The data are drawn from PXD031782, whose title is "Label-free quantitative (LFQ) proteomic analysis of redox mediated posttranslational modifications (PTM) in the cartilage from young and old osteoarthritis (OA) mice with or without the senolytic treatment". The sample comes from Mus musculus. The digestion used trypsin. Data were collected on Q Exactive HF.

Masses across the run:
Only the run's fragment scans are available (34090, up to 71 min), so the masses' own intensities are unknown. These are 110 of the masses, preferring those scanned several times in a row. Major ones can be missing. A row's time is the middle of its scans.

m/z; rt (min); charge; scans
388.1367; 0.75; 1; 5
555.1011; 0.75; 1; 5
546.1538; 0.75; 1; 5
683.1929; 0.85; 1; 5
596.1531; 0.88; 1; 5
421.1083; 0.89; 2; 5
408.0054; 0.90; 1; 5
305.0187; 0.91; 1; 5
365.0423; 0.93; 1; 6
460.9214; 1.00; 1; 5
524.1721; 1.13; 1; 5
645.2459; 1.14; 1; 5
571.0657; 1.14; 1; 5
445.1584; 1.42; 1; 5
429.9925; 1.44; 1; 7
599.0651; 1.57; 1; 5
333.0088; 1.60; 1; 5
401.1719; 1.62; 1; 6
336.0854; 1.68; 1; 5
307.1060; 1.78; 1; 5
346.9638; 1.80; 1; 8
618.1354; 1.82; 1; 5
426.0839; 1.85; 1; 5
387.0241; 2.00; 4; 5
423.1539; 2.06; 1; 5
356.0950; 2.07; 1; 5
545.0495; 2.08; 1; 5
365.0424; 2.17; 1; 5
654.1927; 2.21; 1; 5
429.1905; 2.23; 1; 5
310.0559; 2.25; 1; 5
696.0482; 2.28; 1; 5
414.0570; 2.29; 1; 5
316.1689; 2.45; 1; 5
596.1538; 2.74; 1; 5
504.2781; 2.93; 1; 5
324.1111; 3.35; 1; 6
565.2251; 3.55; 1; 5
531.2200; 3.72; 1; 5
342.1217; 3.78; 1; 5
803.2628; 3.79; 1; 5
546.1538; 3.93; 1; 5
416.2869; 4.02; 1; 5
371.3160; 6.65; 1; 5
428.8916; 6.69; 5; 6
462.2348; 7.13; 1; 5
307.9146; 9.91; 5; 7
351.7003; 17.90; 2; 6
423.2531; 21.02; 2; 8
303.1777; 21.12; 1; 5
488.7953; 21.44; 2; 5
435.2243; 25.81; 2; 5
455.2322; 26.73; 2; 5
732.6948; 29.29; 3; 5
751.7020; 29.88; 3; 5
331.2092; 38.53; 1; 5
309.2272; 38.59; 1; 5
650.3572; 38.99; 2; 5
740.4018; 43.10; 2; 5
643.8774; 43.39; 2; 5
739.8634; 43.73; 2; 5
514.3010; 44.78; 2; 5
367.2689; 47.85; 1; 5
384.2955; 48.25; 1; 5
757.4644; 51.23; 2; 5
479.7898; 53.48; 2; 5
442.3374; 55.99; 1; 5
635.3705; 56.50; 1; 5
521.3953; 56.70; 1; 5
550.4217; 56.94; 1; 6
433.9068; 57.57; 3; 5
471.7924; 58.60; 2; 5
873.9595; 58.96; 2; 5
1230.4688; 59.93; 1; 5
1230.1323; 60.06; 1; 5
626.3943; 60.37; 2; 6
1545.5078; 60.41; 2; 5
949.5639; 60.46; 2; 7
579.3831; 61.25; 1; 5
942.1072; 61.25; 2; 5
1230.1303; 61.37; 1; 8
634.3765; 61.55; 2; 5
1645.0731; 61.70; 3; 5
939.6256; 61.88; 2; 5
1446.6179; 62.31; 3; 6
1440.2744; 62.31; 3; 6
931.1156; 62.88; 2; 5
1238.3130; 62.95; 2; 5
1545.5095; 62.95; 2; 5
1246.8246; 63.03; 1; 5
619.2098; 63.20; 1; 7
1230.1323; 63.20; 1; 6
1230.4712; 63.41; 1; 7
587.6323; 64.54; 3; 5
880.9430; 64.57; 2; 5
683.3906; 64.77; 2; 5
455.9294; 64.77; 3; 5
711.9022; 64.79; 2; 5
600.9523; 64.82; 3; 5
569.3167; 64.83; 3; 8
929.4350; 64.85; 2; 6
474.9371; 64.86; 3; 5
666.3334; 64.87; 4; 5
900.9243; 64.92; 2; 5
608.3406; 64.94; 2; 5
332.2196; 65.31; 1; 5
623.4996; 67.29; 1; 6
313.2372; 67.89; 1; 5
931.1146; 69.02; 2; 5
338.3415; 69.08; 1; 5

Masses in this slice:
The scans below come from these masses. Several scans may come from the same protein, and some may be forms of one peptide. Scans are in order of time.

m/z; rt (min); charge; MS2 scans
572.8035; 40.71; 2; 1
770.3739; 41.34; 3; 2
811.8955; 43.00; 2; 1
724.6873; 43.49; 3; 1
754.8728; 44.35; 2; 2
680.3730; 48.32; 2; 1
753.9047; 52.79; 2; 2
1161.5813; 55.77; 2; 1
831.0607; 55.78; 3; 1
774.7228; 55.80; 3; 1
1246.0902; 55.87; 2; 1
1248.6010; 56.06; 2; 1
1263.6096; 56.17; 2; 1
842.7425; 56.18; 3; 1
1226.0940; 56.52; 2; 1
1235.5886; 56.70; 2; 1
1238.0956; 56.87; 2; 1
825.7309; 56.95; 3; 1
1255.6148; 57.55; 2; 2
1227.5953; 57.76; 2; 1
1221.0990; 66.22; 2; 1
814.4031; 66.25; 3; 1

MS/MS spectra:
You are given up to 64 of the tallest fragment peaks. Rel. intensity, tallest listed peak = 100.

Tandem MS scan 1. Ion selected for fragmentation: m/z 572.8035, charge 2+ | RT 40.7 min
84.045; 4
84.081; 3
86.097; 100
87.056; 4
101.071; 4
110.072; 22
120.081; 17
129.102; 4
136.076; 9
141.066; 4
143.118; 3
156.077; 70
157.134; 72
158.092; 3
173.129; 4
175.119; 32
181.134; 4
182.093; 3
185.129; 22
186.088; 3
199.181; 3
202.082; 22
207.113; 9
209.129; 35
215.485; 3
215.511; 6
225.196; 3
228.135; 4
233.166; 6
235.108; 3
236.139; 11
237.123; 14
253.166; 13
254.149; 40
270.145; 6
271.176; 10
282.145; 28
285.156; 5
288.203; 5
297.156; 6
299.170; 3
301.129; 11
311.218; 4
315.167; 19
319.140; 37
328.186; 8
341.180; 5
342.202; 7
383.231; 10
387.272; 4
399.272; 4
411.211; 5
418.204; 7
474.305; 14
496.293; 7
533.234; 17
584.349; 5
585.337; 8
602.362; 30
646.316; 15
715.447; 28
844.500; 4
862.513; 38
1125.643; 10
Assignments: 86.097: imm. L/I | 87.056: imm. N | 110.072: imm. H | 136.076: imm. Y | 156.077: y1 | 157.134: a2 | 185.129: b2 | 202.082: internal-SN | 228.135: internal-NL | 254.149: b3-H2O | 297.156: internal-LSN-H2O | 301.129: y2-H2O | 315.167: internal-LSN | 319.140: y2 | 328.186: internal-IDV | 342.202: internal-LID | 418.204: y3 | 533.234: y4 | 646.316: y5
ID: ALSNLIDVYH (almost certain, 99%)
Source protein: Protein S100-A8 (S100a8, P27005)

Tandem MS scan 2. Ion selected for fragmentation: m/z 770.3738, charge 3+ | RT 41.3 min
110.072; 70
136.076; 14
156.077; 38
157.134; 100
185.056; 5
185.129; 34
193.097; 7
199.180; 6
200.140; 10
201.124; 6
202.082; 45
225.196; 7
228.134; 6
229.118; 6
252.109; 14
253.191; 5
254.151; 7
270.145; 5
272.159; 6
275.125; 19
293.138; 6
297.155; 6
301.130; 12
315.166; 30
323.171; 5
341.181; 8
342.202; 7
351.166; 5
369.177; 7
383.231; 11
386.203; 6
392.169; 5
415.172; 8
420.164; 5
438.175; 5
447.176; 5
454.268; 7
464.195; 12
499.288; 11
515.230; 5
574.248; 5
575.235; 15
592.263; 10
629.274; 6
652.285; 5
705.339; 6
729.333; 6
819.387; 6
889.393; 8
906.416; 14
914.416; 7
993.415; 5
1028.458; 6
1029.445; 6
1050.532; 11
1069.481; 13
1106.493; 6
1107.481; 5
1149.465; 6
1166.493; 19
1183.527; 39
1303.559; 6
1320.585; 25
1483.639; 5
Relative to scan 1, this peptide measures about 1164.51 Da heavier. Recurring here: that scan's b2 and y1. Moved by the same mass: scan 1's y2 to 1483.639 (y12 here).
Assignments: 110.072: imm. H | 136.076: imm. Y | 156.077: y1 | 157.134: a2 | 185.129: b2 | 200.140: internal-NL-CO | 201.124: internal-LS | 202.082: internal-SN | 228.134: internal-NL | 229.118: internal-ID | 252.109: internal-HN | 254.151: b3-H2O | 272.159: b3 | 275.125: y2-H2O | 293.138: y2 | 297.155: internal-LSN-H2O | 301.130: internal-YH | 315.166: internal-LSN | 342.202: internal-LID | 369.177: b4-NH3 | 386.203: b4 | 415.172: internal-YHN | 447.176: y4-NH3 | 464.195: y4 | 499.288: b5 | 575.235: y5-NH3 | 592.263: y5 | 652.285: y11-NH3++ | 705.339: y6 | 819.387: y7 | 889.393: y8-NH3 | 906.416: y8 | 1069.481: y9 | 1166.493: y10-NH3 | 1183.527: y10 | 1303.559: y11-NH3 | 1320.585: y11 | 1483.639: y12
ID: ALSNLIDVYHNYSNIQGNHH (almost certain, 99%)
Source protein: Protein S100-A8 (S100a8, P27005)

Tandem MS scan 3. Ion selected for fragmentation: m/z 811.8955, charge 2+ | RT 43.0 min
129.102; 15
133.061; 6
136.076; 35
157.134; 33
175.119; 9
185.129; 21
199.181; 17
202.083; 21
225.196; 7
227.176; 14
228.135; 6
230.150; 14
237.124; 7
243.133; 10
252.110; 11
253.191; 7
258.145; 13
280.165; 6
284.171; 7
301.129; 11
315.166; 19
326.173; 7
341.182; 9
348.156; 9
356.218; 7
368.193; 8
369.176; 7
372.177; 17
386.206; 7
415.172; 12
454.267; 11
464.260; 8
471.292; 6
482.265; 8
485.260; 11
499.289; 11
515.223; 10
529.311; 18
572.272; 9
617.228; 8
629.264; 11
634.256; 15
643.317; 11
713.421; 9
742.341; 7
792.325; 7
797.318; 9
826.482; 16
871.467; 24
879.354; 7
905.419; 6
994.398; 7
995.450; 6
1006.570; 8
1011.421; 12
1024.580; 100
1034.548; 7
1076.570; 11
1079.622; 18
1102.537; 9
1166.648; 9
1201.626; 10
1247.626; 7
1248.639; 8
Compared with scan 1, this peptide measures about 478.18 Da heavier. Shared peaks include that scan's b2. Shifted by that mass: that scan's y1 to 634.256 (y5 here), y2 to 797.318 (y6 here), y4 to 1011.421 (y8 here).
Assignments: 133.061: y1 | 136.076: imm. Y | 157.134: a2 | 185.129: b2 | 202.083: y2-H2O | 315.166: internal-LSN | 368.193: b4-H2O | 369.176: b4-NH3 | 386.206: b4 | 415.172: internal-YHN | 471.292: a5 | 482.265: b5-NH3 | 499.289: b5 | 515.223: internal-DVYH | 617.228: y5-NH3 | 634.256: y5 | 797.318: y6 | 826.482: b8 | 879.354: y7-NH3 | 994.398: y8-NH3 | 1011.421: y8
ID: ALSNLIDVYHNYSN (almost certain, 99%)
Source protein: Protein S100-A8 (S100a8, P27005)

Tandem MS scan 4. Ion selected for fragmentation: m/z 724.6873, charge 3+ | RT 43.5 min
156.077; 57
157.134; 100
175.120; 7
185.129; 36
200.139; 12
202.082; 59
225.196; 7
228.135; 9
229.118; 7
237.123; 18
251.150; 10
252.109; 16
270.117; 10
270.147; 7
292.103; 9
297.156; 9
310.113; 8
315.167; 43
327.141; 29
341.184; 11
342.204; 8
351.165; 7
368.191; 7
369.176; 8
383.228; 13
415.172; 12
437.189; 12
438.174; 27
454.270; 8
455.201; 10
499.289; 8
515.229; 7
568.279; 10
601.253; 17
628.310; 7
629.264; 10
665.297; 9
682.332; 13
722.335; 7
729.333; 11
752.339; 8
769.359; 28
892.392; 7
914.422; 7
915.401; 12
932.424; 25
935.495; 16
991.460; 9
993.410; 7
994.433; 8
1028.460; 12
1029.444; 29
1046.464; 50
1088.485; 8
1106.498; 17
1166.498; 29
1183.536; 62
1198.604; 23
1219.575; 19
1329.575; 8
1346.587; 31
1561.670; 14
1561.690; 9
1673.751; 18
Compared with scan 2, the neutral mass is about 137.06 Da lighter. Shared peaks include scan 2's b2, b5 and y1. Shifted by that mass: scan 2's y4 to 327.141 (y3 here), y5 to 455.201 (y4 here), y6 to 568.279 (y5 here), y7 to 682.332 (y6 here), y8 to 769.359 (y7 here).
Assignments: 156.077: y1 | 157.134: a2 | 185.129: b2 | 200.139: internal-NL-CO | 202.082: internal-SN | 228.135: internal-NL | 229.118: internal-ID | 252.109: y2-H2O | 270.117: y2 | 297.156: internal-LSN-H2O | 310.113: y3-NH3 | 315.167: internal-LSN | 327.141: y3 | 342.204: internal-LID | 368.191: b4-H2O | 369.176: b4-NH3 | 415.172: internal-YHN | 437.189: y4-H2O | 438.174: y4-NH3 | 455.201: y4 | 499.289: b5 | 515.229: y9-NH3++ | 568.279: y5 | 665.297: y6-NH3 | 682.332: y6 | 752.339: y7-NH3 | 769.359: y7 | 914.422: y8-H2O | 915.401: y8-NH3 | 932.424: y8 | 1028.460: y9-H2O | 1029.444: y9-NH3 | 1046.464: y9 | 1166.498: y10-NH3 | 1183.536: y10 | 1329.575: y11-NH3 | 1346.587: y11 | 1673.751: y14
ID: ALSNLIDVYHNYSNIQGNH (almost certain, 99%)
Source protein: Protein S100-A8 (S100a8, P27005)

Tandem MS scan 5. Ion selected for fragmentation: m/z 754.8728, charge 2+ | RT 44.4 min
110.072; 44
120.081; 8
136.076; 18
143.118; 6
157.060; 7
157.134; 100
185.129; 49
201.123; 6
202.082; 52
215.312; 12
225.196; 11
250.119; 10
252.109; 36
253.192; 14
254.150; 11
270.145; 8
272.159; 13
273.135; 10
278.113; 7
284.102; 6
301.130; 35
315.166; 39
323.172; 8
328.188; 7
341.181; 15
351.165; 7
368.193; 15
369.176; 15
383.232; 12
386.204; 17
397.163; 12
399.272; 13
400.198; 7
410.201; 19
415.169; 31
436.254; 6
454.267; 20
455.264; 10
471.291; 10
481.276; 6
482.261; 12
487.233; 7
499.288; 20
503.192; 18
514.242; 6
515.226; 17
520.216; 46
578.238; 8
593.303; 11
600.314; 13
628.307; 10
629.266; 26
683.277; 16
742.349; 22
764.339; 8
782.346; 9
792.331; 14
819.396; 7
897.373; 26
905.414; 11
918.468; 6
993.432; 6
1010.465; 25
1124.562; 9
Against scan 3, this peptide measures about 114.05 Da lighter. Shared peaks include that scan's b2, b4 and b5. Moved by the same mass: that scan's y5 to 520.216 (y4 here), y6 to 683.277 (y5 here), y8 to 897.373 (y7 here).
Assignments: 110.072: imm. H | 136.076: imm. Y | 157.134: a2 | 185.129: b2 | 201.123: internal-LS | 202.082: internal-SN | 250.119: internal-NY-CO | 252.109: internal-HN | 254.150: b3-H2O | 272.159: b3 | 273.135: internal-YH-CO | 278.113: internal-NY | 301.130: internal-YH | 315.166: internal-LSN | 328.188: internal-IDV | 368.193: b4-H2O | 369.176: b4-NH3 | 386.204: b4 | 400.198: internal-VYH | 471.291: a5 | 481.276: b5-H2O | 482.261: b5-NH3 | 499.288: b5 | 503.192: y4-NH3 | 514.242: internal-VYHN | 515.226: internal-DVYH | 520.216: y4 | 578.238: internal-YHNY | 683.277: y5 | 764.339: y6-H2O | 782.346: y6 | 897.373: y7 | 993.432: y8-NH3 | 1010.465: y8
ID: ALSNLIDVYHNYS (almost certain, 99%)
Source protein: Protein S100-A8 (S100a8, P27005)

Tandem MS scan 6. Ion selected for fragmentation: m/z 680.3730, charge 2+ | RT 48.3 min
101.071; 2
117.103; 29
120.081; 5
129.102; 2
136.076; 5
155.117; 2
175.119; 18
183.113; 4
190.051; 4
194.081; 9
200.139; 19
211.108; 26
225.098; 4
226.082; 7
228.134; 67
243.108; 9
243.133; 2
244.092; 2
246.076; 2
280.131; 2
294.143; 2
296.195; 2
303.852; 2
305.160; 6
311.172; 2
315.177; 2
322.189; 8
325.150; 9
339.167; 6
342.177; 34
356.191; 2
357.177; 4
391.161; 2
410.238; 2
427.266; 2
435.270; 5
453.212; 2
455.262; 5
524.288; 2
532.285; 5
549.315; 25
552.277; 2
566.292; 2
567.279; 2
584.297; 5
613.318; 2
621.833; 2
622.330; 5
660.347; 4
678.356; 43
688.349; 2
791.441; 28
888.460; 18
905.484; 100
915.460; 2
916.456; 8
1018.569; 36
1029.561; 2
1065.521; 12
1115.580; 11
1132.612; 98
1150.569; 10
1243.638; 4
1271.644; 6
Assignments: 101.071: imm. Q | 120.081: imm. F | 175.119: y1 | 200.139: a2 | 211.108: b2-NH3 | 226.082: internal-EN-H2O | 228.134: b2 | 243.108: internal-QN | 243.133: internal-IE | 244.092: internal-EN | 305.160: y2-NH3 | 322.189: y2 | 325.150: b3-NH3 | 339.167: internal-NIE-H2O | 342.177: b3 | 356.191: internal-QNI | 357.177: internal-NIE | 427.266: a4 | 435.270: y3 | 455.262: b4 | 532.285: y4-NH3 | 549.315: y4 | 552.277: b5-NH3 | 621.833: y10-H2O++ | 622.330: y10-NH3++ | 660.347: y5-H2O | 678.356: y5 | 791.441: y6 | 888.460: y7-NH3 | 905.484: y7 | 1018.569: y8 | 1115.580: y9-NH3 | 1132.612: y9 | 1243.638: y10-NH3
ID: VQNINIENLFR (almost certain, 99%)
Source protein: Protein S100-A8 (S100a8, P27005)

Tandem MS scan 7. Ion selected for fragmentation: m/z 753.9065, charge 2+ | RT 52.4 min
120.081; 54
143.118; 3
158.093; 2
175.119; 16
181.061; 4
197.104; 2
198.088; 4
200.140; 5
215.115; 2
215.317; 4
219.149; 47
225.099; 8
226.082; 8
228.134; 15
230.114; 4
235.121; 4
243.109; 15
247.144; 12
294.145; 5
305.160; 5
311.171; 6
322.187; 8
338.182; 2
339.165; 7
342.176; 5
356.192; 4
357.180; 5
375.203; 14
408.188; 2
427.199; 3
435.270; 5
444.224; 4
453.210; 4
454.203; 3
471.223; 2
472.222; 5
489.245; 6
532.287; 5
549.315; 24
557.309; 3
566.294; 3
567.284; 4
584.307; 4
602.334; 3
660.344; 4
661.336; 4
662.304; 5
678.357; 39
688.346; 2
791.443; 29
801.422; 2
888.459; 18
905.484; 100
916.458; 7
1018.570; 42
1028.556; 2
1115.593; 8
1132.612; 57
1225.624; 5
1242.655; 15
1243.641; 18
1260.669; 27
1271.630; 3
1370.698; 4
Compared with scan 6, the neutral mass is about 147.07 Da heavier. The peaks in common include scan 6's y2, y3, y4, y5, y6, y7, y8 and y9. Moved by the same mass: scan 6's b2 to 375.203 (b3 here), b3 to 489.245 (b4 here), b4 to 602.334 (b5 here).
Assignments: 120.081: imm. F | 158.093: y1-NH3 | 175.119: y1 | 200.140: internal-VQ-CO | 215.115: internal-QN-CO | 219.149: a2 | 228.134: internal-VQ | 243.109: internal-QN | 247.144: b2 | 305.160: y2-NH3 | 322.187: y2 | 339.165: internal-NIE-H2O | 342.176: internal-VQN | 356.192: internal-QNI | 357.180: internal-NIE | 375.203: b3 | 435.270: y3 | 471.223: internal-NIEN | 472.222: b4-NH3 | 489.245: b4 | 532.287: y4-NH3 | 549.315: y4 | 602.334: b5 | 660.344: y5-H2O | 661.336: y5-NH3 | 678.357: y5 | 791.443: y6 | 888.459: y7-NH3 | 905.484: y7 | 1018.570: y8 | 1115.593: y9-NH3 | 1132.612: y9 | 1242.655: y10-H2O | 1243.641: y10-NH3 | 1260.669: y10
ID: FVQNINIENLFR (almost certain, 99%)
Source protein: Protein S100-A8 (S100a8, P27005)

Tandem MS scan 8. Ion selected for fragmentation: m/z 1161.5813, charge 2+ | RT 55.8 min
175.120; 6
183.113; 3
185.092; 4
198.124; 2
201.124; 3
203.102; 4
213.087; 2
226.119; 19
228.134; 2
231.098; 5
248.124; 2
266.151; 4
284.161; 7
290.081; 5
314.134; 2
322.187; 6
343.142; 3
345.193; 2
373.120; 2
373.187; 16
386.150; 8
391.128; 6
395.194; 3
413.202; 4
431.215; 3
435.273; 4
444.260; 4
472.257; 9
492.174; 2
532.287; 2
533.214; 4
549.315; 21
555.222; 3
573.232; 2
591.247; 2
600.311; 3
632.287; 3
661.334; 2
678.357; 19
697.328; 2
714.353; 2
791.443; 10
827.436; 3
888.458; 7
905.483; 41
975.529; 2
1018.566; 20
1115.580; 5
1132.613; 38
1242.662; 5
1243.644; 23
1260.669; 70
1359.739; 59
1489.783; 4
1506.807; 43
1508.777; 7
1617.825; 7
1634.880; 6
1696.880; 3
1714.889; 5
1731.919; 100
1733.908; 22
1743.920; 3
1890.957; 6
Against scan 7, the neutral mass is about 815.35 Da heavier. Recurring here: scan 7's y3, y4, y5, y6, y7, y8, y9 and y10.
Assignments: 175.120: y1 | 183.113: b2-H2O | 185.092: internal-TT-H2O | 198.124: internal-PQ-CO | 201.124: b2 | 203.102: internal-TT | 213.087: internal-TE-H2O | 226.119: internal-PQ | 228.134: internal-VQ | 231.098: internal-TE | 284.161: b3-H2O | 290.081: internal-EC(+57.02) | 322.187: y2 | 373.120: internal-TEC(+57.02)-H2O | 373.187: internal-PQF | 386.150: internal-C(+57.02)PQ | 391.128: internal-TEC(+57.02) | 413.202: b4-H2O | 431.215: b4 | 435.273: y3 | 472.257: internal-PQFV | 492.174: internal-TTEC(+57.02) | 532.287: y4-NH3 | 549.315: y4 | 573.232: b5-H2O | 591.247: b5 | 600.311: internal-PQFVQ | 661.334: y5-NH3 | 678.357: y5 | 714.353: internal-PQFVQN | 791.443: y6 | 888.458: y7-NH3 | 905.483: y7 | 1018.566: y8 | 1115.580: y9-NH3 | 1132.613: y9 | 1242.662: y10-H2O | 1243.644: y10-NH3 | 1260.669: y10 | 1359.739: y11 | 1489.783: y12-NH3 | 1506.807: y12 | 1617.825: y13-NH3 | 1634.880: y13 | 1714.889: y14-NH3 | 1731.919: y14
ID: VTTEC(+57.02)PQFVQNINIENLFR (almost certain, 99%)
Source protein: Protein S100-A8 (S100a8, P27005)

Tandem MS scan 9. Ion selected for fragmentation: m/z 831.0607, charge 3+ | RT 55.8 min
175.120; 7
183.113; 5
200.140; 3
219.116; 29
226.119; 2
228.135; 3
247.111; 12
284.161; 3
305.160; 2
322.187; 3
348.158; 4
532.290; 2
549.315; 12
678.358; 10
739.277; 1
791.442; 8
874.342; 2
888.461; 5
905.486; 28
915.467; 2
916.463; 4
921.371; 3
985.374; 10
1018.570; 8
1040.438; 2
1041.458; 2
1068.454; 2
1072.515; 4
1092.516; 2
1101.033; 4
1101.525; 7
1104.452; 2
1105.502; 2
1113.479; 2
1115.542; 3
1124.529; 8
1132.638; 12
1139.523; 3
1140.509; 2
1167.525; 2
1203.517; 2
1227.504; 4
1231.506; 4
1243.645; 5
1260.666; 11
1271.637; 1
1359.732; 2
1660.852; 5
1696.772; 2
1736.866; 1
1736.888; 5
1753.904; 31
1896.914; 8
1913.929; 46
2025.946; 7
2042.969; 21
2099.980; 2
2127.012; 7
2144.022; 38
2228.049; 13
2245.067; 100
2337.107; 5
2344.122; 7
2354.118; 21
Assignments: -
ID: not identified

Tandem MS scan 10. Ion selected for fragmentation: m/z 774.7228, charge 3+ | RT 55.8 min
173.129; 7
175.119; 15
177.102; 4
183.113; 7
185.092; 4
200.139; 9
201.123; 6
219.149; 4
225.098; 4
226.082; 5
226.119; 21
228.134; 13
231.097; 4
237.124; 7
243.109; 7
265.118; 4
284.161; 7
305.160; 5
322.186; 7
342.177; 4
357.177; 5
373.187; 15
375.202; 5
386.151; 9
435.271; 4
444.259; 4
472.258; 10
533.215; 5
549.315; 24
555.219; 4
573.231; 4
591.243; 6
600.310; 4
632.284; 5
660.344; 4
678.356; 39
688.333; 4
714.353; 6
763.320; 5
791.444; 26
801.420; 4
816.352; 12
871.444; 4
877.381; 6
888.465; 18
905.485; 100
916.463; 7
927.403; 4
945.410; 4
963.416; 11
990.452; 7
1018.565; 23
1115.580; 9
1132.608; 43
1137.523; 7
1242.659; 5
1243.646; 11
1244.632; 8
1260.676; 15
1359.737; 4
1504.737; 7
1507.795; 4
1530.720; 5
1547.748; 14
Same neutral mass as scan 8, in a different charge state and at about the same time. Shared peaks include that scan's y4, y5, y6, y7, y8, y9, y10 and y11.
Assignments: 173.129: a2 | 175.119: y1 | 183.113: b2-H2O | 200.139: internal-VQ-CO | 201.123: b2 | 226.119: internal-PQ | 228.134: internal-VQ | 231.097: internal-TE | 243.109: internal-QN | 284.161: b3-H2O | 305.160: y2-NH3 | 322.186: y2 | 342.177: internal-VQN | 357.177: internal-NIE | 373.187: internal-PQF | 375.202: internal-QFV | 386.151: internal-C(+57.02)PQ | 435.271: y3 | 472.258: internal-PQFV | 533.215: internal-C(+57.02)PQF | 549.315: y4 | 573.231: b5-H2O | 591.243: b5 | 600.310: internal-PQFVQ | 660.344: y5-H2O | 678.356: y5 | 714.353: internal-PQFVQN | 791.444: y6 | 816.352: b7 | 888.465: y7-NH3 | 905.485: y7 | 945.410: b8-H2O | 963.416: b8 | 1018.565: y8 | 1115.580: y9-NH3 | 1132.608: y9 | 1242.659: y10-H2O | 1243.646: y10-NH3 | 1260.676: y10 | 1359.737: y11
ID: VTTEC(+57.02)PQFVQNINIENLFR (almost certain, 99%)
Source protein: Protein S100-A8 (S100a8, P27005)

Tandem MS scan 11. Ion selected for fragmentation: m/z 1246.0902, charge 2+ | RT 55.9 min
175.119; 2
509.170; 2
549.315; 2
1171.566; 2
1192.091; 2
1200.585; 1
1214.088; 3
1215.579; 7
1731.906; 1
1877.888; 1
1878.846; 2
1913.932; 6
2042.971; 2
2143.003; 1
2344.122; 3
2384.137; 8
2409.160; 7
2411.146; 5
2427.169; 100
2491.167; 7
Assignments: 175.119: y1 | 549.315: y4 | 1214.088: p-CH4SO++ | 1731.906: y14 | 2042.971: y16 | 2344.122: y19 | 2491.167: p
ID: M(+15.99)VTTEC(+57.02)PQFVQNINIENLFR and a sodium ion in place of a proton (+21.982 Da), position not fixed by the fragments (about even, 40%); or something else (about even, 60%)
Source protein: Protein S100-A8 (S100a8, P27005), if the peptide is right

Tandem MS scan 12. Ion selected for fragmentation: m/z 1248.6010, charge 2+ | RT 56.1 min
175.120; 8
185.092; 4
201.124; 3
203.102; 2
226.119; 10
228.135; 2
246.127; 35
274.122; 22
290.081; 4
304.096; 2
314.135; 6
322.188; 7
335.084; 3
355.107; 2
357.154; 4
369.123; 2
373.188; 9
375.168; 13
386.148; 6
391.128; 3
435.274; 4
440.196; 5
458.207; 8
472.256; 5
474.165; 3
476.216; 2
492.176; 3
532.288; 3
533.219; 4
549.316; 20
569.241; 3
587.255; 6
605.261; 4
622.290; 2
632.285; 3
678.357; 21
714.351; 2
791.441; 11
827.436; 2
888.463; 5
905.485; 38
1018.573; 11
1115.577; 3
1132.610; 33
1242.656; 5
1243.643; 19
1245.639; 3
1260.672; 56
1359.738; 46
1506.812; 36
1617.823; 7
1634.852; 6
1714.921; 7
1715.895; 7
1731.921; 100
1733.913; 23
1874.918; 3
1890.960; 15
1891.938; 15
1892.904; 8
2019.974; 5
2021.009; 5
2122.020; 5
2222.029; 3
Compared with scan 8, this peptide measures about 174.04 Da heavier. Shared peaks include scan 8's y7, y8, y9, y10, y11, y12, y13 and y14. Moved by the same mass: that scan's b2 to 375.168 (b3 here), b4 to 605.261 (b5 here).
Assignments: 175.120: y1 | 185.092: internal-TT-H2O | 201.124: internal-VT | 203.102: internal-TT | 226.119: internal-PQ | 228.135: internal-VQ | 246.127: a2 | 274.122: b2 | 290.081: internal-EC(+57.02) | 322.188: y2 | 357.154: b3-H2O | 373.188: internal-PQF | 375.168: b3 | 386.148: internal-C(+57.02)PQ | 391.128: internal-TEC(+57.02) | 435.274: y3 | 458.207: b4-H2O | 472.256: internal-PQFV | 476.216: b4 | 492.176: internal-TTEC(+57.02) | 532.288: y4-NH3 | 533.219: internal-C(+57.02)PQF | 549.316: y4 | 587.255: b5-H2O | 605.261: b5 | 678.357: y5 | 791.441: y6 | 888.463: y7-NH3 | 905.485: y7 | 1018.573: y8 | 1115.577: y9-NH3 | 1132.610: y9 | 1242.656: y10-H2O | 1243.643: y10-NH3 | 1260.672: y10 | 1359.738: y11 | 1506.812: y12 | 1617.823: y13-NH3 | 1634.852: y13 | 1731.921: y14 | 1874.918: y15-NH3 | 1891.938: y15 | 2021.009: y16 | 2122.020: y17
ID: (+43.01)-MVTTEC(+57.02)PQFVQNINIENLFR (highly likely, 85%); or something else (less likely, 15%)
Source protein: Protein S100-A8 (S100a8, P27005)

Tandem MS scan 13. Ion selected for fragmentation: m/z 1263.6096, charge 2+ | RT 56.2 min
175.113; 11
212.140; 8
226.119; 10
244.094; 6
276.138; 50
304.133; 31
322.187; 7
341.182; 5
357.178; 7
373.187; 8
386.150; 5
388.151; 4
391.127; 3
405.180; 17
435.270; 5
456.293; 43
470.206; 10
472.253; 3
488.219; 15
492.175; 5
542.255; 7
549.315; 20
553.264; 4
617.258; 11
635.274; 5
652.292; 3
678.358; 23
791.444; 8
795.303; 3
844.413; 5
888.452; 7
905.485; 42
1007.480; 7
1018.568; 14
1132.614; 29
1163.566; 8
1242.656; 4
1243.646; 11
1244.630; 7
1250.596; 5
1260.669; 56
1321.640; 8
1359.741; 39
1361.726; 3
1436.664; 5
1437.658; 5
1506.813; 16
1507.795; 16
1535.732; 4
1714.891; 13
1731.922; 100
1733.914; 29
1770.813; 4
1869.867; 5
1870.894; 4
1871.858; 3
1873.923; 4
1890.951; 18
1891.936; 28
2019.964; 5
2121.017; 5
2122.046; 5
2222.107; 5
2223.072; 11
Relative to scan 12, the neutral mass is about 30.02 Da heavier. Recurring here: scan 12's y8, y9, y10, y11, y12, y14, y15 and y17. Moved by the same mass: that scan's b2 to 304.133, b3 to 405.180, b5 to 635.274.
Assignments: 226.119: internal-PQ | 244.094: internal-EN | 276.138: a2 | 304.133: b2 | 322.187: y2 | 341.182: b3-CH4SO | 357.178: internal-NIE | 373.187: internal-PQF | 386.150: internal-C(+57.02)PQ | 391.127: internal-TEC(+57.02) | 405.180: b3 | 435.270: y3 | 472.253: internal-PQFV | 488.219: b4-H2O | 492.175: internal-TTEC(+57.02) | 549.315: y4 | 617.258: b5-H2O | 635.274: b5 | 678.358: y5 | 791.444: y6 | 795.303: b6 | 888.452: y7-NH3 | 905.485: y7 | 1018.568: y8 | 1132.614: y9 | 1242.656: y10-H2O | 1243.646: y10-NH3 | 1260.669: y10 | 1359.741: y11 | 1506.813: y12 | 1714.891: y14-NH3 | 1731.922: y14 | 1873.923: y15-H2O | 1891.936: y15 | 2122.046: y17 | 2223.072: y18
ID: (+57.02)-M(+15.99)VTTEC(+57.02)PQFVQNINIENLFR (more likely than not, 70%); or something else (less likely, 30%)
Source protein: Protein S100-A8 (S100a8, P27005), if the peptide is right

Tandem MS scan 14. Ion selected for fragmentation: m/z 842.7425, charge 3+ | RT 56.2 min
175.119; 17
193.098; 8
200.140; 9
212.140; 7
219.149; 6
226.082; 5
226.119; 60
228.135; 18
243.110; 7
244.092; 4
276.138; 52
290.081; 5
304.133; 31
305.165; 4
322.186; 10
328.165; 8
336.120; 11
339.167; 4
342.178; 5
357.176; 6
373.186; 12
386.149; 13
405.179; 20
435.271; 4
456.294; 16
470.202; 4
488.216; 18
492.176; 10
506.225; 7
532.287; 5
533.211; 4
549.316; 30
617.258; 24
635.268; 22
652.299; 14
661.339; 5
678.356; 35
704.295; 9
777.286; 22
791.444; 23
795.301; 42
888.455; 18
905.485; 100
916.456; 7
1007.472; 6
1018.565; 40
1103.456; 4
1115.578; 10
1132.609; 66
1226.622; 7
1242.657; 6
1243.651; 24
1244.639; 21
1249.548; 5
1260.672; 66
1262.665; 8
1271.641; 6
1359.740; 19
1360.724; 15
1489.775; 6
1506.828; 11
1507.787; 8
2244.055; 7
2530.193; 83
Compared with scan 12, the neutral mass is about 30.02 Da heavier. The peaks in common include that scan's y5, y6, y7, y8, y9, y10, y11 and y12. Shifted by that mass: scan 12's b2 to 304.133, b3 to 405.179, b4 to 506.225, b5 to 635.268.
Assignments: 175.119: y1 | 200.140: internal-VQ-CO | 226.082: internal-EN-H2O | 226.119: internal-PQ | 228.135: internal-VQ | 243.110: internal-QN | 244.092: internal-EN | 276.138: a2 | 290.081: internal-EC(+57.02) | 304.133: b2 | 305.165: y2-NH3 | 322.186: y2 | 339.167: internal-NIE-H2O | 342.178: internal-VQN | 357.176: internal-NIE | 373.186: internal-PQF | 386.149: internal-C(+57.02)PQ | 405.179: b3 | 435.271: y3 | 488.216: b4-H2O | 492.176: internal-TTEC(+57.02) | 506.225: b4 | 532.287: y4-NH3 | 549.316: y4 | 617.258: b5-H2O | 635.268: b5 | 661.339: y5-NH3 | 678.356: y5 | 777.286: b6-H2O | 791.444: y6 | 795.301: b6 | 888.455: y7-NH3 | 905.485: y7 | 1018.565: y8 | 1115.578: y9-NH3 | 1132.609: y9 | 1242.657: y10-H2O | 1243.651: y10-NH3 | 1260.672: y10 | 1359.740: y11 | 1489.775: y12-NH3 | 1506.828: y12
ID: (+57.02)-M(+15.99)VTTEC(+57.02)PQFVQNINIENLFR (more likely than not, 75%); or something else (less likely, 25%)
Source protein: Protein S100-A8 (S100a8, P27005), if the peptide is right

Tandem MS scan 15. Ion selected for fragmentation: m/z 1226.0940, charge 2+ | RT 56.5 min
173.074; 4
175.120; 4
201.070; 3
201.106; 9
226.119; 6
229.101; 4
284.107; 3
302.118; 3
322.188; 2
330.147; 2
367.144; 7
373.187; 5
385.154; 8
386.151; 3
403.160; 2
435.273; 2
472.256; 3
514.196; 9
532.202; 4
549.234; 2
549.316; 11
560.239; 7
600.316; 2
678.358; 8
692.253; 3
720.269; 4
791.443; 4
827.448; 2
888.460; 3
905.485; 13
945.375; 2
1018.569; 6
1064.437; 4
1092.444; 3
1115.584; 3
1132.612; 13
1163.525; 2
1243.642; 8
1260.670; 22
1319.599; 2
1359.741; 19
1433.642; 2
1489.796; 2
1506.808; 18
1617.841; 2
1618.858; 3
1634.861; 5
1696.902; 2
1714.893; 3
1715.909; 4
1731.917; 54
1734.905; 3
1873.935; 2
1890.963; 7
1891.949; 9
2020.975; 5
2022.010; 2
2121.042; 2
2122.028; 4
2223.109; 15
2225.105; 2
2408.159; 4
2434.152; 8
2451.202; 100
Assignments: 175.120: y1 | 226.119: internal-PQ | 229.101: b2-H2O | 322.188: y2 | 330.147: b3 | 373.187: internal-PQF | 386.151: internal-C(+57.02)PQ | 435.273: y3 | 472.256: internal-PQFV | 549.316: y4 | 560.239: b5 | 600.316: internal-PQFVQ | 678.358: y5 | 720.269: b6 | 791.443: y6 | 888.460: y7-NH3 | 905.485: y7 | 945.375: b8 | 1018.569: y8 | 1092.444: b9 | 1115.584: y9-NH3 | 1132.612: y9 | 1243.642: y10-NH3 | 1260.670: y10 | 1359.741: y11 | 1489.796: y12-NH3 | 1506.808: y12 | 1617.841: y13-NH3 | 1618.858: y13-NH3 M+1 | 1634.861: y13 | 1714.893: y14-NH3 | 1715.909: y14-NH3 M+1 | 1731.917: y14 | 1873.935: y15-H2O | 1891.949: y15 | 2020.975: y16 | 2122.028: y17
ID: M(+15.99)VT(-18.01)TEC(+57.02)PQFVQNINIENLFR (about even, 50%); or M(+15.99)VTT(-18.01)EC(+57.02)PQFVQNINIENLFR (less likely, 5%); or something else (about even, 45%)
Source protein: Protein S100-A8 (S100a8, P27005), if the peptide is right

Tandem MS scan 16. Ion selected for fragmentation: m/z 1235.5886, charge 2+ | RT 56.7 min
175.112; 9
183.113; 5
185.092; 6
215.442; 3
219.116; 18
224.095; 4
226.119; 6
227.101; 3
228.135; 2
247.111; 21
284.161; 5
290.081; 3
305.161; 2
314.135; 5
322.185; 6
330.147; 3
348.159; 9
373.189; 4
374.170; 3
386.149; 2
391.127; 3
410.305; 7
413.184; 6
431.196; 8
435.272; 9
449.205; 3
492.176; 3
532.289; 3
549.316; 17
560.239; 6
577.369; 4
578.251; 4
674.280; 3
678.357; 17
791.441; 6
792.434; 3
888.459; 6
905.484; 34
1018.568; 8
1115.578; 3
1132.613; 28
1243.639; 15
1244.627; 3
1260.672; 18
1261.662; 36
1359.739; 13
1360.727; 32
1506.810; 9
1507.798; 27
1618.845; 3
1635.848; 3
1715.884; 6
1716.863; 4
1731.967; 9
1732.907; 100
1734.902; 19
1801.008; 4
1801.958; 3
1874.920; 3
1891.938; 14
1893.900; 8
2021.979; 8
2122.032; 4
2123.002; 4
Compared with scan 12, the neutral mass is about 26.02 Da lighter. Shared peaks include that scan's y2, y3, y4, y5, y6, y7, y8 and y9.
Assignments: 183.113: b2-CH4SO | 219.116: a2 | 226.119: internal-PQ | 228.135: internal-NI | 247.111: b2 | 284.161: b3-CH4SO | 290.081: internal-EC(+57.02) | 305.161: y2-NH3 | 322.185: y2 | 330.147: b3-H2O | 348.159: b3 | 373.189: internal-PQF | 386.149: internal-C(+57.02)PQ | 391.127: internal-TEC(+57.02) | 431.196: b4-H2O | 435.272: y3 | 449.205: b4 | 492.176: internal-TTEC(+57.02) | 532.289: y4-NH3 | 549.316: y4 | 560.239: b5-H2O | 578.251: b5 | 674.280: b6-CH4SO | 678.357: y5 | 791.441: y6 | 888.459: y7-NH3 | 905.484: y7 | 1018.568: y8 | 1115.578: y9-NH3 | 1132.613: y9 | 1243.639: y10-H2O | 1244.627: y10-NH3 | 1261.662: y10 | 1360.727: y11 | 1507.798: y12 | 1635.848: y13 | 1715.884: y14-NH3 | 1732.907: y14 | 1874.920: y15-H2O | 2021.979: y16 | 2123.002: y17
ID: M(+15.99)VTTEC(+57.02)PQFVQ(+0.98)NINIENLFR (more likely than not, 75%); or M(+15.99)VTTEC(+57.02)PQ(+0.98)FVQNINIENLFR (less likely, 25%)
Source protein: Protein S100-A8 (S100a8, P27005)

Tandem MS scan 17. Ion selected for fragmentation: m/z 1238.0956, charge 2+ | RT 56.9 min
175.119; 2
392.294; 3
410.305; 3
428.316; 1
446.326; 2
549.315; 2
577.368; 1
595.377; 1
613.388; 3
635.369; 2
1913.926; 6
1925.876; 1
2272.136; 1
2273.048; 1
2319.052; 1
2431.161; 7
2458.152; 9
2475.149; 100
Assignments: 175.119: y1 | 549.315: y4
ID: MVTTEC(+57.02)PQFVQNINIENLFR with a sodium ion in place of a proton (+21.982 Da); the site is not settled (about even, 40%); or something else (about even, 60%)
Source protein: Protein S100-A8 (S100a8, P27005), if the peptide is right

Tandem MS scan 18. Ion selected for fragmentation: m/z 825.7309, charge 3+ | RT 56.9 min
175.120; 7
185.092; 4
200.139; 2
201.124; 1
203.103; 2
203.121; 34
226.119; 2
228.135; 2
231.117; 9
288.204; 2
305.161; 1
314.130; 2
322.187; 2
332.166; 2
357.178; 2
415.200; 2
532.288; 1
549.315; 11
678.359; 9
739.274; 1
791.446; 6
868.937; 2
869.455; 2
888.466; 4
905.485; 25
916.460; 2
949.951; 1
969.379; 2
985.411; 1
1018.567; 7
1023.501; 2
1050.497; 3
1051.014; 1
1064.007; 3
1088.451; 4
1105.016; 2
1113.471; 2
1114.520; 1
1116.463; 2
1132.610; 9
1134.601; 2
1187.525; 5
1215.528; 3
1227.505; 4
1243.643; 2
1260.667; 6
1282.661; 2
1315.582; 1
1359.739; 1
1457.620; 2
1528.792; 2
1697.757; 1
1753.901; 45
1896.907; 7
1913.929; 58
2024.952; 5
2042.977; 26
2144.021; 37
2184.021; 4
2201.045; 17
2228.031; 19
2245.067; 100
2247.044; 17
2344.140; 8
Assignments: -
ID: none found

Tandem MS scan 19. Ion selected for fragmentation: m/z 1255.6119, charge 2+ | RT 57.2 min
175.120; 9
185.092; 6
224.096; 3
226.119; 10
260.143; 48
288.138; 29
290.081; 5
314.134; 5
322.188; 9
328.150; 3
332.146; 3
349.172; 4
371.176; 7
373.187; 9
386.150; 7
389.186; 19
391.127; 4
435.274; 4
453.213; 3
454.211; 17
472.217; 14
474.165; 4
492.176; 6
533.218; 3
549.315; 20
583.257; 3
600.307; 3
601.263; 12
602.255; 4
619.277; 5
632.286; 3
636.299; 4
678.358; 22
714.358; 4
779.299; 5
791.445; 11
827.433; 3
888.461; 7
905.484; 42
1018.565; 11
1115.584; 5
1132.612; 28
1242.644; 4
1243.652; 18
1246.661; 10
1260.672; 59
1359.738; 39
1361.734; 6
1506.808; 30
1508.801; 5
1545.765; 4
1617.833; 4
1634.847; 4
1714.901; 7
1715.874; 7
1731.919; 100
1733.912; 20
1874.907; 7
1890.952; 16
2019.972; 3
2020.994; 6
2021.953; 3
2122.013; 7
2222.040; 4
Against scan 12, this peptide measures about 14.02 Da heavier. Recurring here: that scan's y7, y8, y9, y10, y11, y12, y14 and y16. Shifted by that mass: that scan's b2 to 288.138, b3 to 389.186, b5 to 619.277.
Assignments: 175.120: y1 | 226.119: internal-PQ | 260.143: a2 | 288.138: b2 | 290.081: internal-EC(+57.02) | 314.134: internal-TTE-H2O | 322.188: y2 | 332.146: internal-TTE | 371.176: b3-H2O | 373.187: internal-PQF | 386.150: internal-C(+57.02)PQ | 389.186: b3 | 391.127: internal-TEC(+57.02) | 435.274: y3 | 492.176: internal-TTEC(+57.02) | 533.218: internal-C(+57.02)PQF | 549.315: y4 | 601.263: b5-H2O | 619.277: b5 | 678.358: y5 | 714.358: internal-PQFVQN | 791.445: y6 | 888.461: y7-NH3 | 905.484: y7 | 1018.565: y8 | 1115.584: y9-NH3 | 1132.612: y9 | 1243.652: y10-NH3 | 1260.672: y10 | 1359.738: y11 | 1506.808: y12 | 1617.833: y13-NH3 | 1714.901: y14-NH3 | 1731.919: y14 | 2020.994: y16
ID: (+57.02)-MVTTEC(+57.02)PQFVQNINIENLFR (more likely than not, 70%); or something else (less likely, 30%)
Source protein: Protein S100-A8 (S100a8, P27005), if the peptide is right

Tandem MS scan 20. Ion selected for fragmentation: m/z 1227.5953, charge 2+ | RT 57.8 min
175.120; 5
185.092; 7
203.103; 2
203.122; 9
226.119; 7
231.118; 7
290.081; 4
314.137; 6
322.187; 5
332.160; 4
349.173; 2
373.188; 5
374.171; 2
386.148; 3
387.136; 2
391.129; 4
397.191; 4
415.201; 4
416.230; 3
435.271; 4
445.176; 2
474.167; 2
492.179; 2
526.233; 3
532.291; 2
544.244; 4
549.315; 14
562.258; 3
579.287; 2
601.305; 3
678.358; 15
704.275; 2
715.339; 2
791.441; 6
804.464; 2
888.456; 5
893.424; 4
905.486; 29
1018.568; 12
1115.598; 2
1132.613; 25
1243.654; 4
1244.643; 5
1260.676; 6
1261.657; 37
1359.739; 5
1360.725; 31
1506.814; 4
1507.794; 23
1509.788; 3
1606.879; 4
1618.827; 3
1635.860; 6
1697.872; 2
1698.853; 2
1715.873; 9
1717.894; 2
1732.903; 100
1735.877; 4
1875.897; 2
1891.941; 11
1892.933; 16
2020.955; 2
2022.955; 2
Compared with scan 12, this peptide measures about 42.01 Da lighter. The peaks in common include that scan's y2, y3, y4, y5, y6, y7, y8 and y9.
Assignments: 175.120: y1 | 185.092: internal-TT-H2O | 203.103: internal-TT | 203.122: a2 | 226.119: internal-PQ | 231.118: b2 | 290.081: internal-EC(+57.02) | 322.187: y2 | 332.160: b3 | 373.188: internal-PQF | 386.148: internal-C(+57.02)PQ | 387.136: internal-EC(+57.02)P | 391.129: internal-TEC(+57.02) | 415.201: b4-H2O | 435.271: y3 | 492.179: internal-TTEC(+57.02) | 532.291: y4-NH3 | 544.244: b5-H2O | 549.315: y4 | 562.258: b5 | 678.358: y5 | 704.275: b6-H2O | 715.339: internal-PQFVQ(+0.98)N | 791.441: y6 | 888.456: y7-NH3 | 905.486: y7 | 1018.568: y8 | 1115.598: y9-NH3 | 1132.613: y9 | 1243.654: y10-H2O | 1244.643: y10-NH3 | 1261.657: y10 | 1360.725: y11 | 1507.794: y12 | 1618.827: y13-NH3 | 1635.860: y13 | 1715.873: y14-NH3 | 1732.903: y14 | 1875.897: y15-NH3 | 1892.933: y15
ID: MVTTEC(+57.02)PQFVQ(+0.98)NINIENLFR (almost certain, 98%)
Source protein: Protein S100-A8 (S100a8, P27005)

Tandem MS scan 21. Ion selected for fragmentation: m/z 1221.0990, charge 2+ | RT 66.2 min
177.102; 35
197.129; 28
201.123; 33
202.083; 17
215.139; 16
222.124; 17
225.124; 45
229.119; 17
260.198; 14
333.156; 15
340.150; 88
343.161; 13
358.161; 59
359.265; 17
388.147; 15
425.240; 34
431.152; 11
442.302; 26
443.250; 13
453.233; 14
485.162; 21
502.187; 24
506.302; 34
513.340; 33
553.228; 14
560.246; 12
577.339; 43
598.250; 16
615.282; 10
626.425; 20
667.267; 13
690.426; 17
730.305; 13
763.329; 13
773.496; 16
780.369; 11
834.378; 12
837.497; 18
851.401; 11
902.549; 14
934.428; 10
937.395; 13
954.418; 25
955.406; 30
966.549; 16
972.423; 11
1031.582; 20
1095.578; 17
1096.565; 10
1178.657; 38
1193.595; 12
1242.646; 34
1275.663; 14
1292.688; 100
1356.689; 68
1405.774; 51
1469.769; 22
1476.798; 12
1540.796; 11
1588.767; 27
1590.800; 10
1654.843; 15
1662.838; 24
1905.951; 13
Assignments: 201.123: internal-LD-CO | 202.083: internal-NS | 215.139: a2 | 225.124: b2-H2O | 229.119: internal-LD | 260.198: y2 | 340.150: b3-H2O | 343.161: internal-DIN | 358.161: b3 | 359.265: y3 | 388.147: internal-SDNA | 431.152: internal-NSDN | 442.302: y4-CH4SO | 453.233: b4-H2O | 506.302: y4 | 513.340: y5-CH4SO | 553.228: internal-FEEF | 577.339: y5 | 626.425: y6-CH4SO | 690.426: y6 | 773.496: y7-CH4SO | 837.497: y7 | 954.418: b9-H2O | 955.406: b9-NH3 | 966.549: y8 | 972.423: b9 | 1031.582: y9-CH4SO | 1095.578: y9 | 1242.646: y10 | 1292.688: y11-CH4SO | 1356.689: y11 | 1405.774: y12-CH4SO | 1469.769: y12 | 1540.796: y13 | 1654.843: y14
ID: ELDINSDNAINFEEFLAM(+15.99)VIK (almost certain, 99%)
Source protein: Protein S100-A8 (S100a8, P27005)

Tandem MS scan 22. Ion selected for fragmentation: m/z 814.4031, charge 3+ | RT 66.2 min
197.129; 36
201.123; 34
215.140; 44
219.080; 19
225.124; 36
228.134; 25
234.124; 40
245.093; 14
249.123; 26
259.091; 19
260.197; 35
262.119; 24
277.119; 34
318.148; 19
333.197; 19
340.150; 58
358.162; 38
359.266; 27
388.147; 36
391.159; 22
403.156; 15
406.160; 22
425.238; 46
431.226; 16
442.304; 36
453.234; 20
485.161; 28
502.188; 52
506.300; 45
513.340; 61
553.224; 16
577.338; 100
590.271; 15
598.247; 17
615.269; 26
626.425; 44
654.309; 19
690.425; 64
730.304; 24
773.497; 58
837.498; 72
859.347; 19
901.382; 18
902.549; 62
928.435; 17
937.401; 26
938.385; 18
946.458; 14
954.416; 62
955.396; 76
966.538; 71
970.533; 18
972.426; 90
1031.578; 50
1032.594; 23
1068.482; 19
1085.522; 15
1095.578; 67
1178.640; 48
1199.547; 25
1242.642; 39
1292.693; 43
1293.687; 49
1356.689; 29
The same neutral mass as scan 21, at another charge and at about the same time. The peaks in common include scan 21's y4, y5, y6, y7, y8, y9, y10 and y11.
Assignments: 215.140: a2 | 219.080: internal-AM(+15.99) | 225.124: b2-H2O | 228.134: internal-IN | 234.124: internal-NF-CO | 249.123: internal-FE-CO | 259.091: internal-EE | 260.197: y2 | 262.119: internal-NF | 277.119: internal-FE | 318.148: internal-AM(+15.99)V | 340.150: b3-H2O | 358.162: b3 | 359.266: y3 | 388.147: internal-SDNA | 391.159: internal-NFE | 406.160: internal-FEE | 442.304: y4-CH4SO | 453.234: b4-H2O | 506.300: y4 | 513.340: y5-CH4SO | 577.338: y5 | 626.425: y6-CH4SO | 654.309: b6-H2O | 690.425: y6 | 773.497: y7-CH4SO | 837.498: y7 | 901.382: b8 | 954.416: b9-H2O | 955.396: b9-NH3 | 966.538: y8 | 972.426: b9 | 1031.578: y9-CH4SO | 1068.482: b10-NH3 | 1085.522: b10 | 1095.578: y9 | 1178.640: y10-CH4SO | 1199.547: b11 | 1242.642: y10 | 1292.693: y11-CH4SO | 1293.687: y11-CH4SO M+1 | 1356.689: y11
ID: ELDINSDNAINFEEFLAM(+15.99)VIK (almost certain, 99%)
Source protein: Protein S100-A8 (S100a8, P27005)

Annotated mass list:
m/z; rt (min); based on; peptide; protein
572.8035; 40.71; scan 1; ALSNLIDVYH; S100a8
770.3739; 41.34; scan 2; ALSNLIDVYHNYSNIQGNHH; S100a8
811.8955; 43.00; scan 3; ALSNLIDVYHNYSN; S100a8
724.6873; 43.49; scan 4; ALSNLIDVYHNYSNIQGNH; S100a8
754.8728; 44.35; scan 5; ALSNLIDVYHNYS; S100a8
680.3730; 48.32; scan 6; VQNINIENLFR; S100a8
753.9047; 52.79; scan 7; FVQNINIENLFR; S100a8
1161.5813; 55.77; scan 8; VTTEC(+57.02)PQFVQNINIENLFR; S100a8
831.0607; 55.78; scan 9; no label; -
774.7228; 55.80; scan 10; VTTEC(+57.02)PQFVQNINIENLFR; S100a8
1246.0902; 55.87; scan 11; M(+15.99)VTTEC(+57.02)PQFVQNINIENLFR, carrying a sodium ion in place of a proton (+21.982 Da) at an undetermined site (only a guess); S100a8, if the peptide is right
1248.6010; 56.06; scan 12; (+43.01)-MVTTEC(+57.02)PQFVQNINIENLFR; S100a8
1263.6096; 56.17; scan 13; (+57.02)-M(+15.99)VTTEC(+57.02)PQFVQNINIENLFR (uncertain); S100a8, if the peptide is right
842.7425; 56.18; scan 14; (+57.02)-M(+15.99)VTTEC(+57.02)PQFVQNINIENLFR (uncertain); S100a8, if the peptide is right
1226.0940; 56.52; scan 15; M(+15.99)VT(-18.01)TEC(+57.02)PQFVQNINIENLFR (only a guess); S100a8, if the peptide is right
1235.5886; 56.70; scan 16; M(+15.99)VTTEC(+57.02)PQFVQ(+0.98)NINIENLFR (site uncertain); S100a8
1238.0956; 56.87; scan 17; MVTTEC(+57.02)PQFVQNINIENLFR with a sodium ion in place of a proton (+21.982 Da) (unlocalised) (only a guess); S100a8, if the peptide is right
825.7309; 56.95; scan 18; no label; -
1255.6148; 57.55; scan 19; (+57.02)-MVTTEC(+57.02)PQFVQNINIENLFR (uncertain); S100a8, if the peptide is right
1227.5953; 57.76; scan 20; MVTTEC(+57.02)PQFVQ(+0.98)NINIENLFR; S100a8
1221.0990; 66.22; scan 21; ELDINSDNAINFEEFLAM(+15.99)VIK; S100a8
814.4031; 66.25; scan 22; ELDINSDNAINFEEFLAM(+15.99)VIK; S100a8

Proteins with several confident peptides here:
- Scans 1, 2, 3, 4, 5, 6, 7, 8, 10, 12, 16, 20, 21 and 22: 10 peptides of Protein S100-A8 (S100a8, P27005). These scans cover residues 8-27 and 37-77 of its 89 residues. Scans 11, 13, 14, 15, 17 and 19 may belong here too.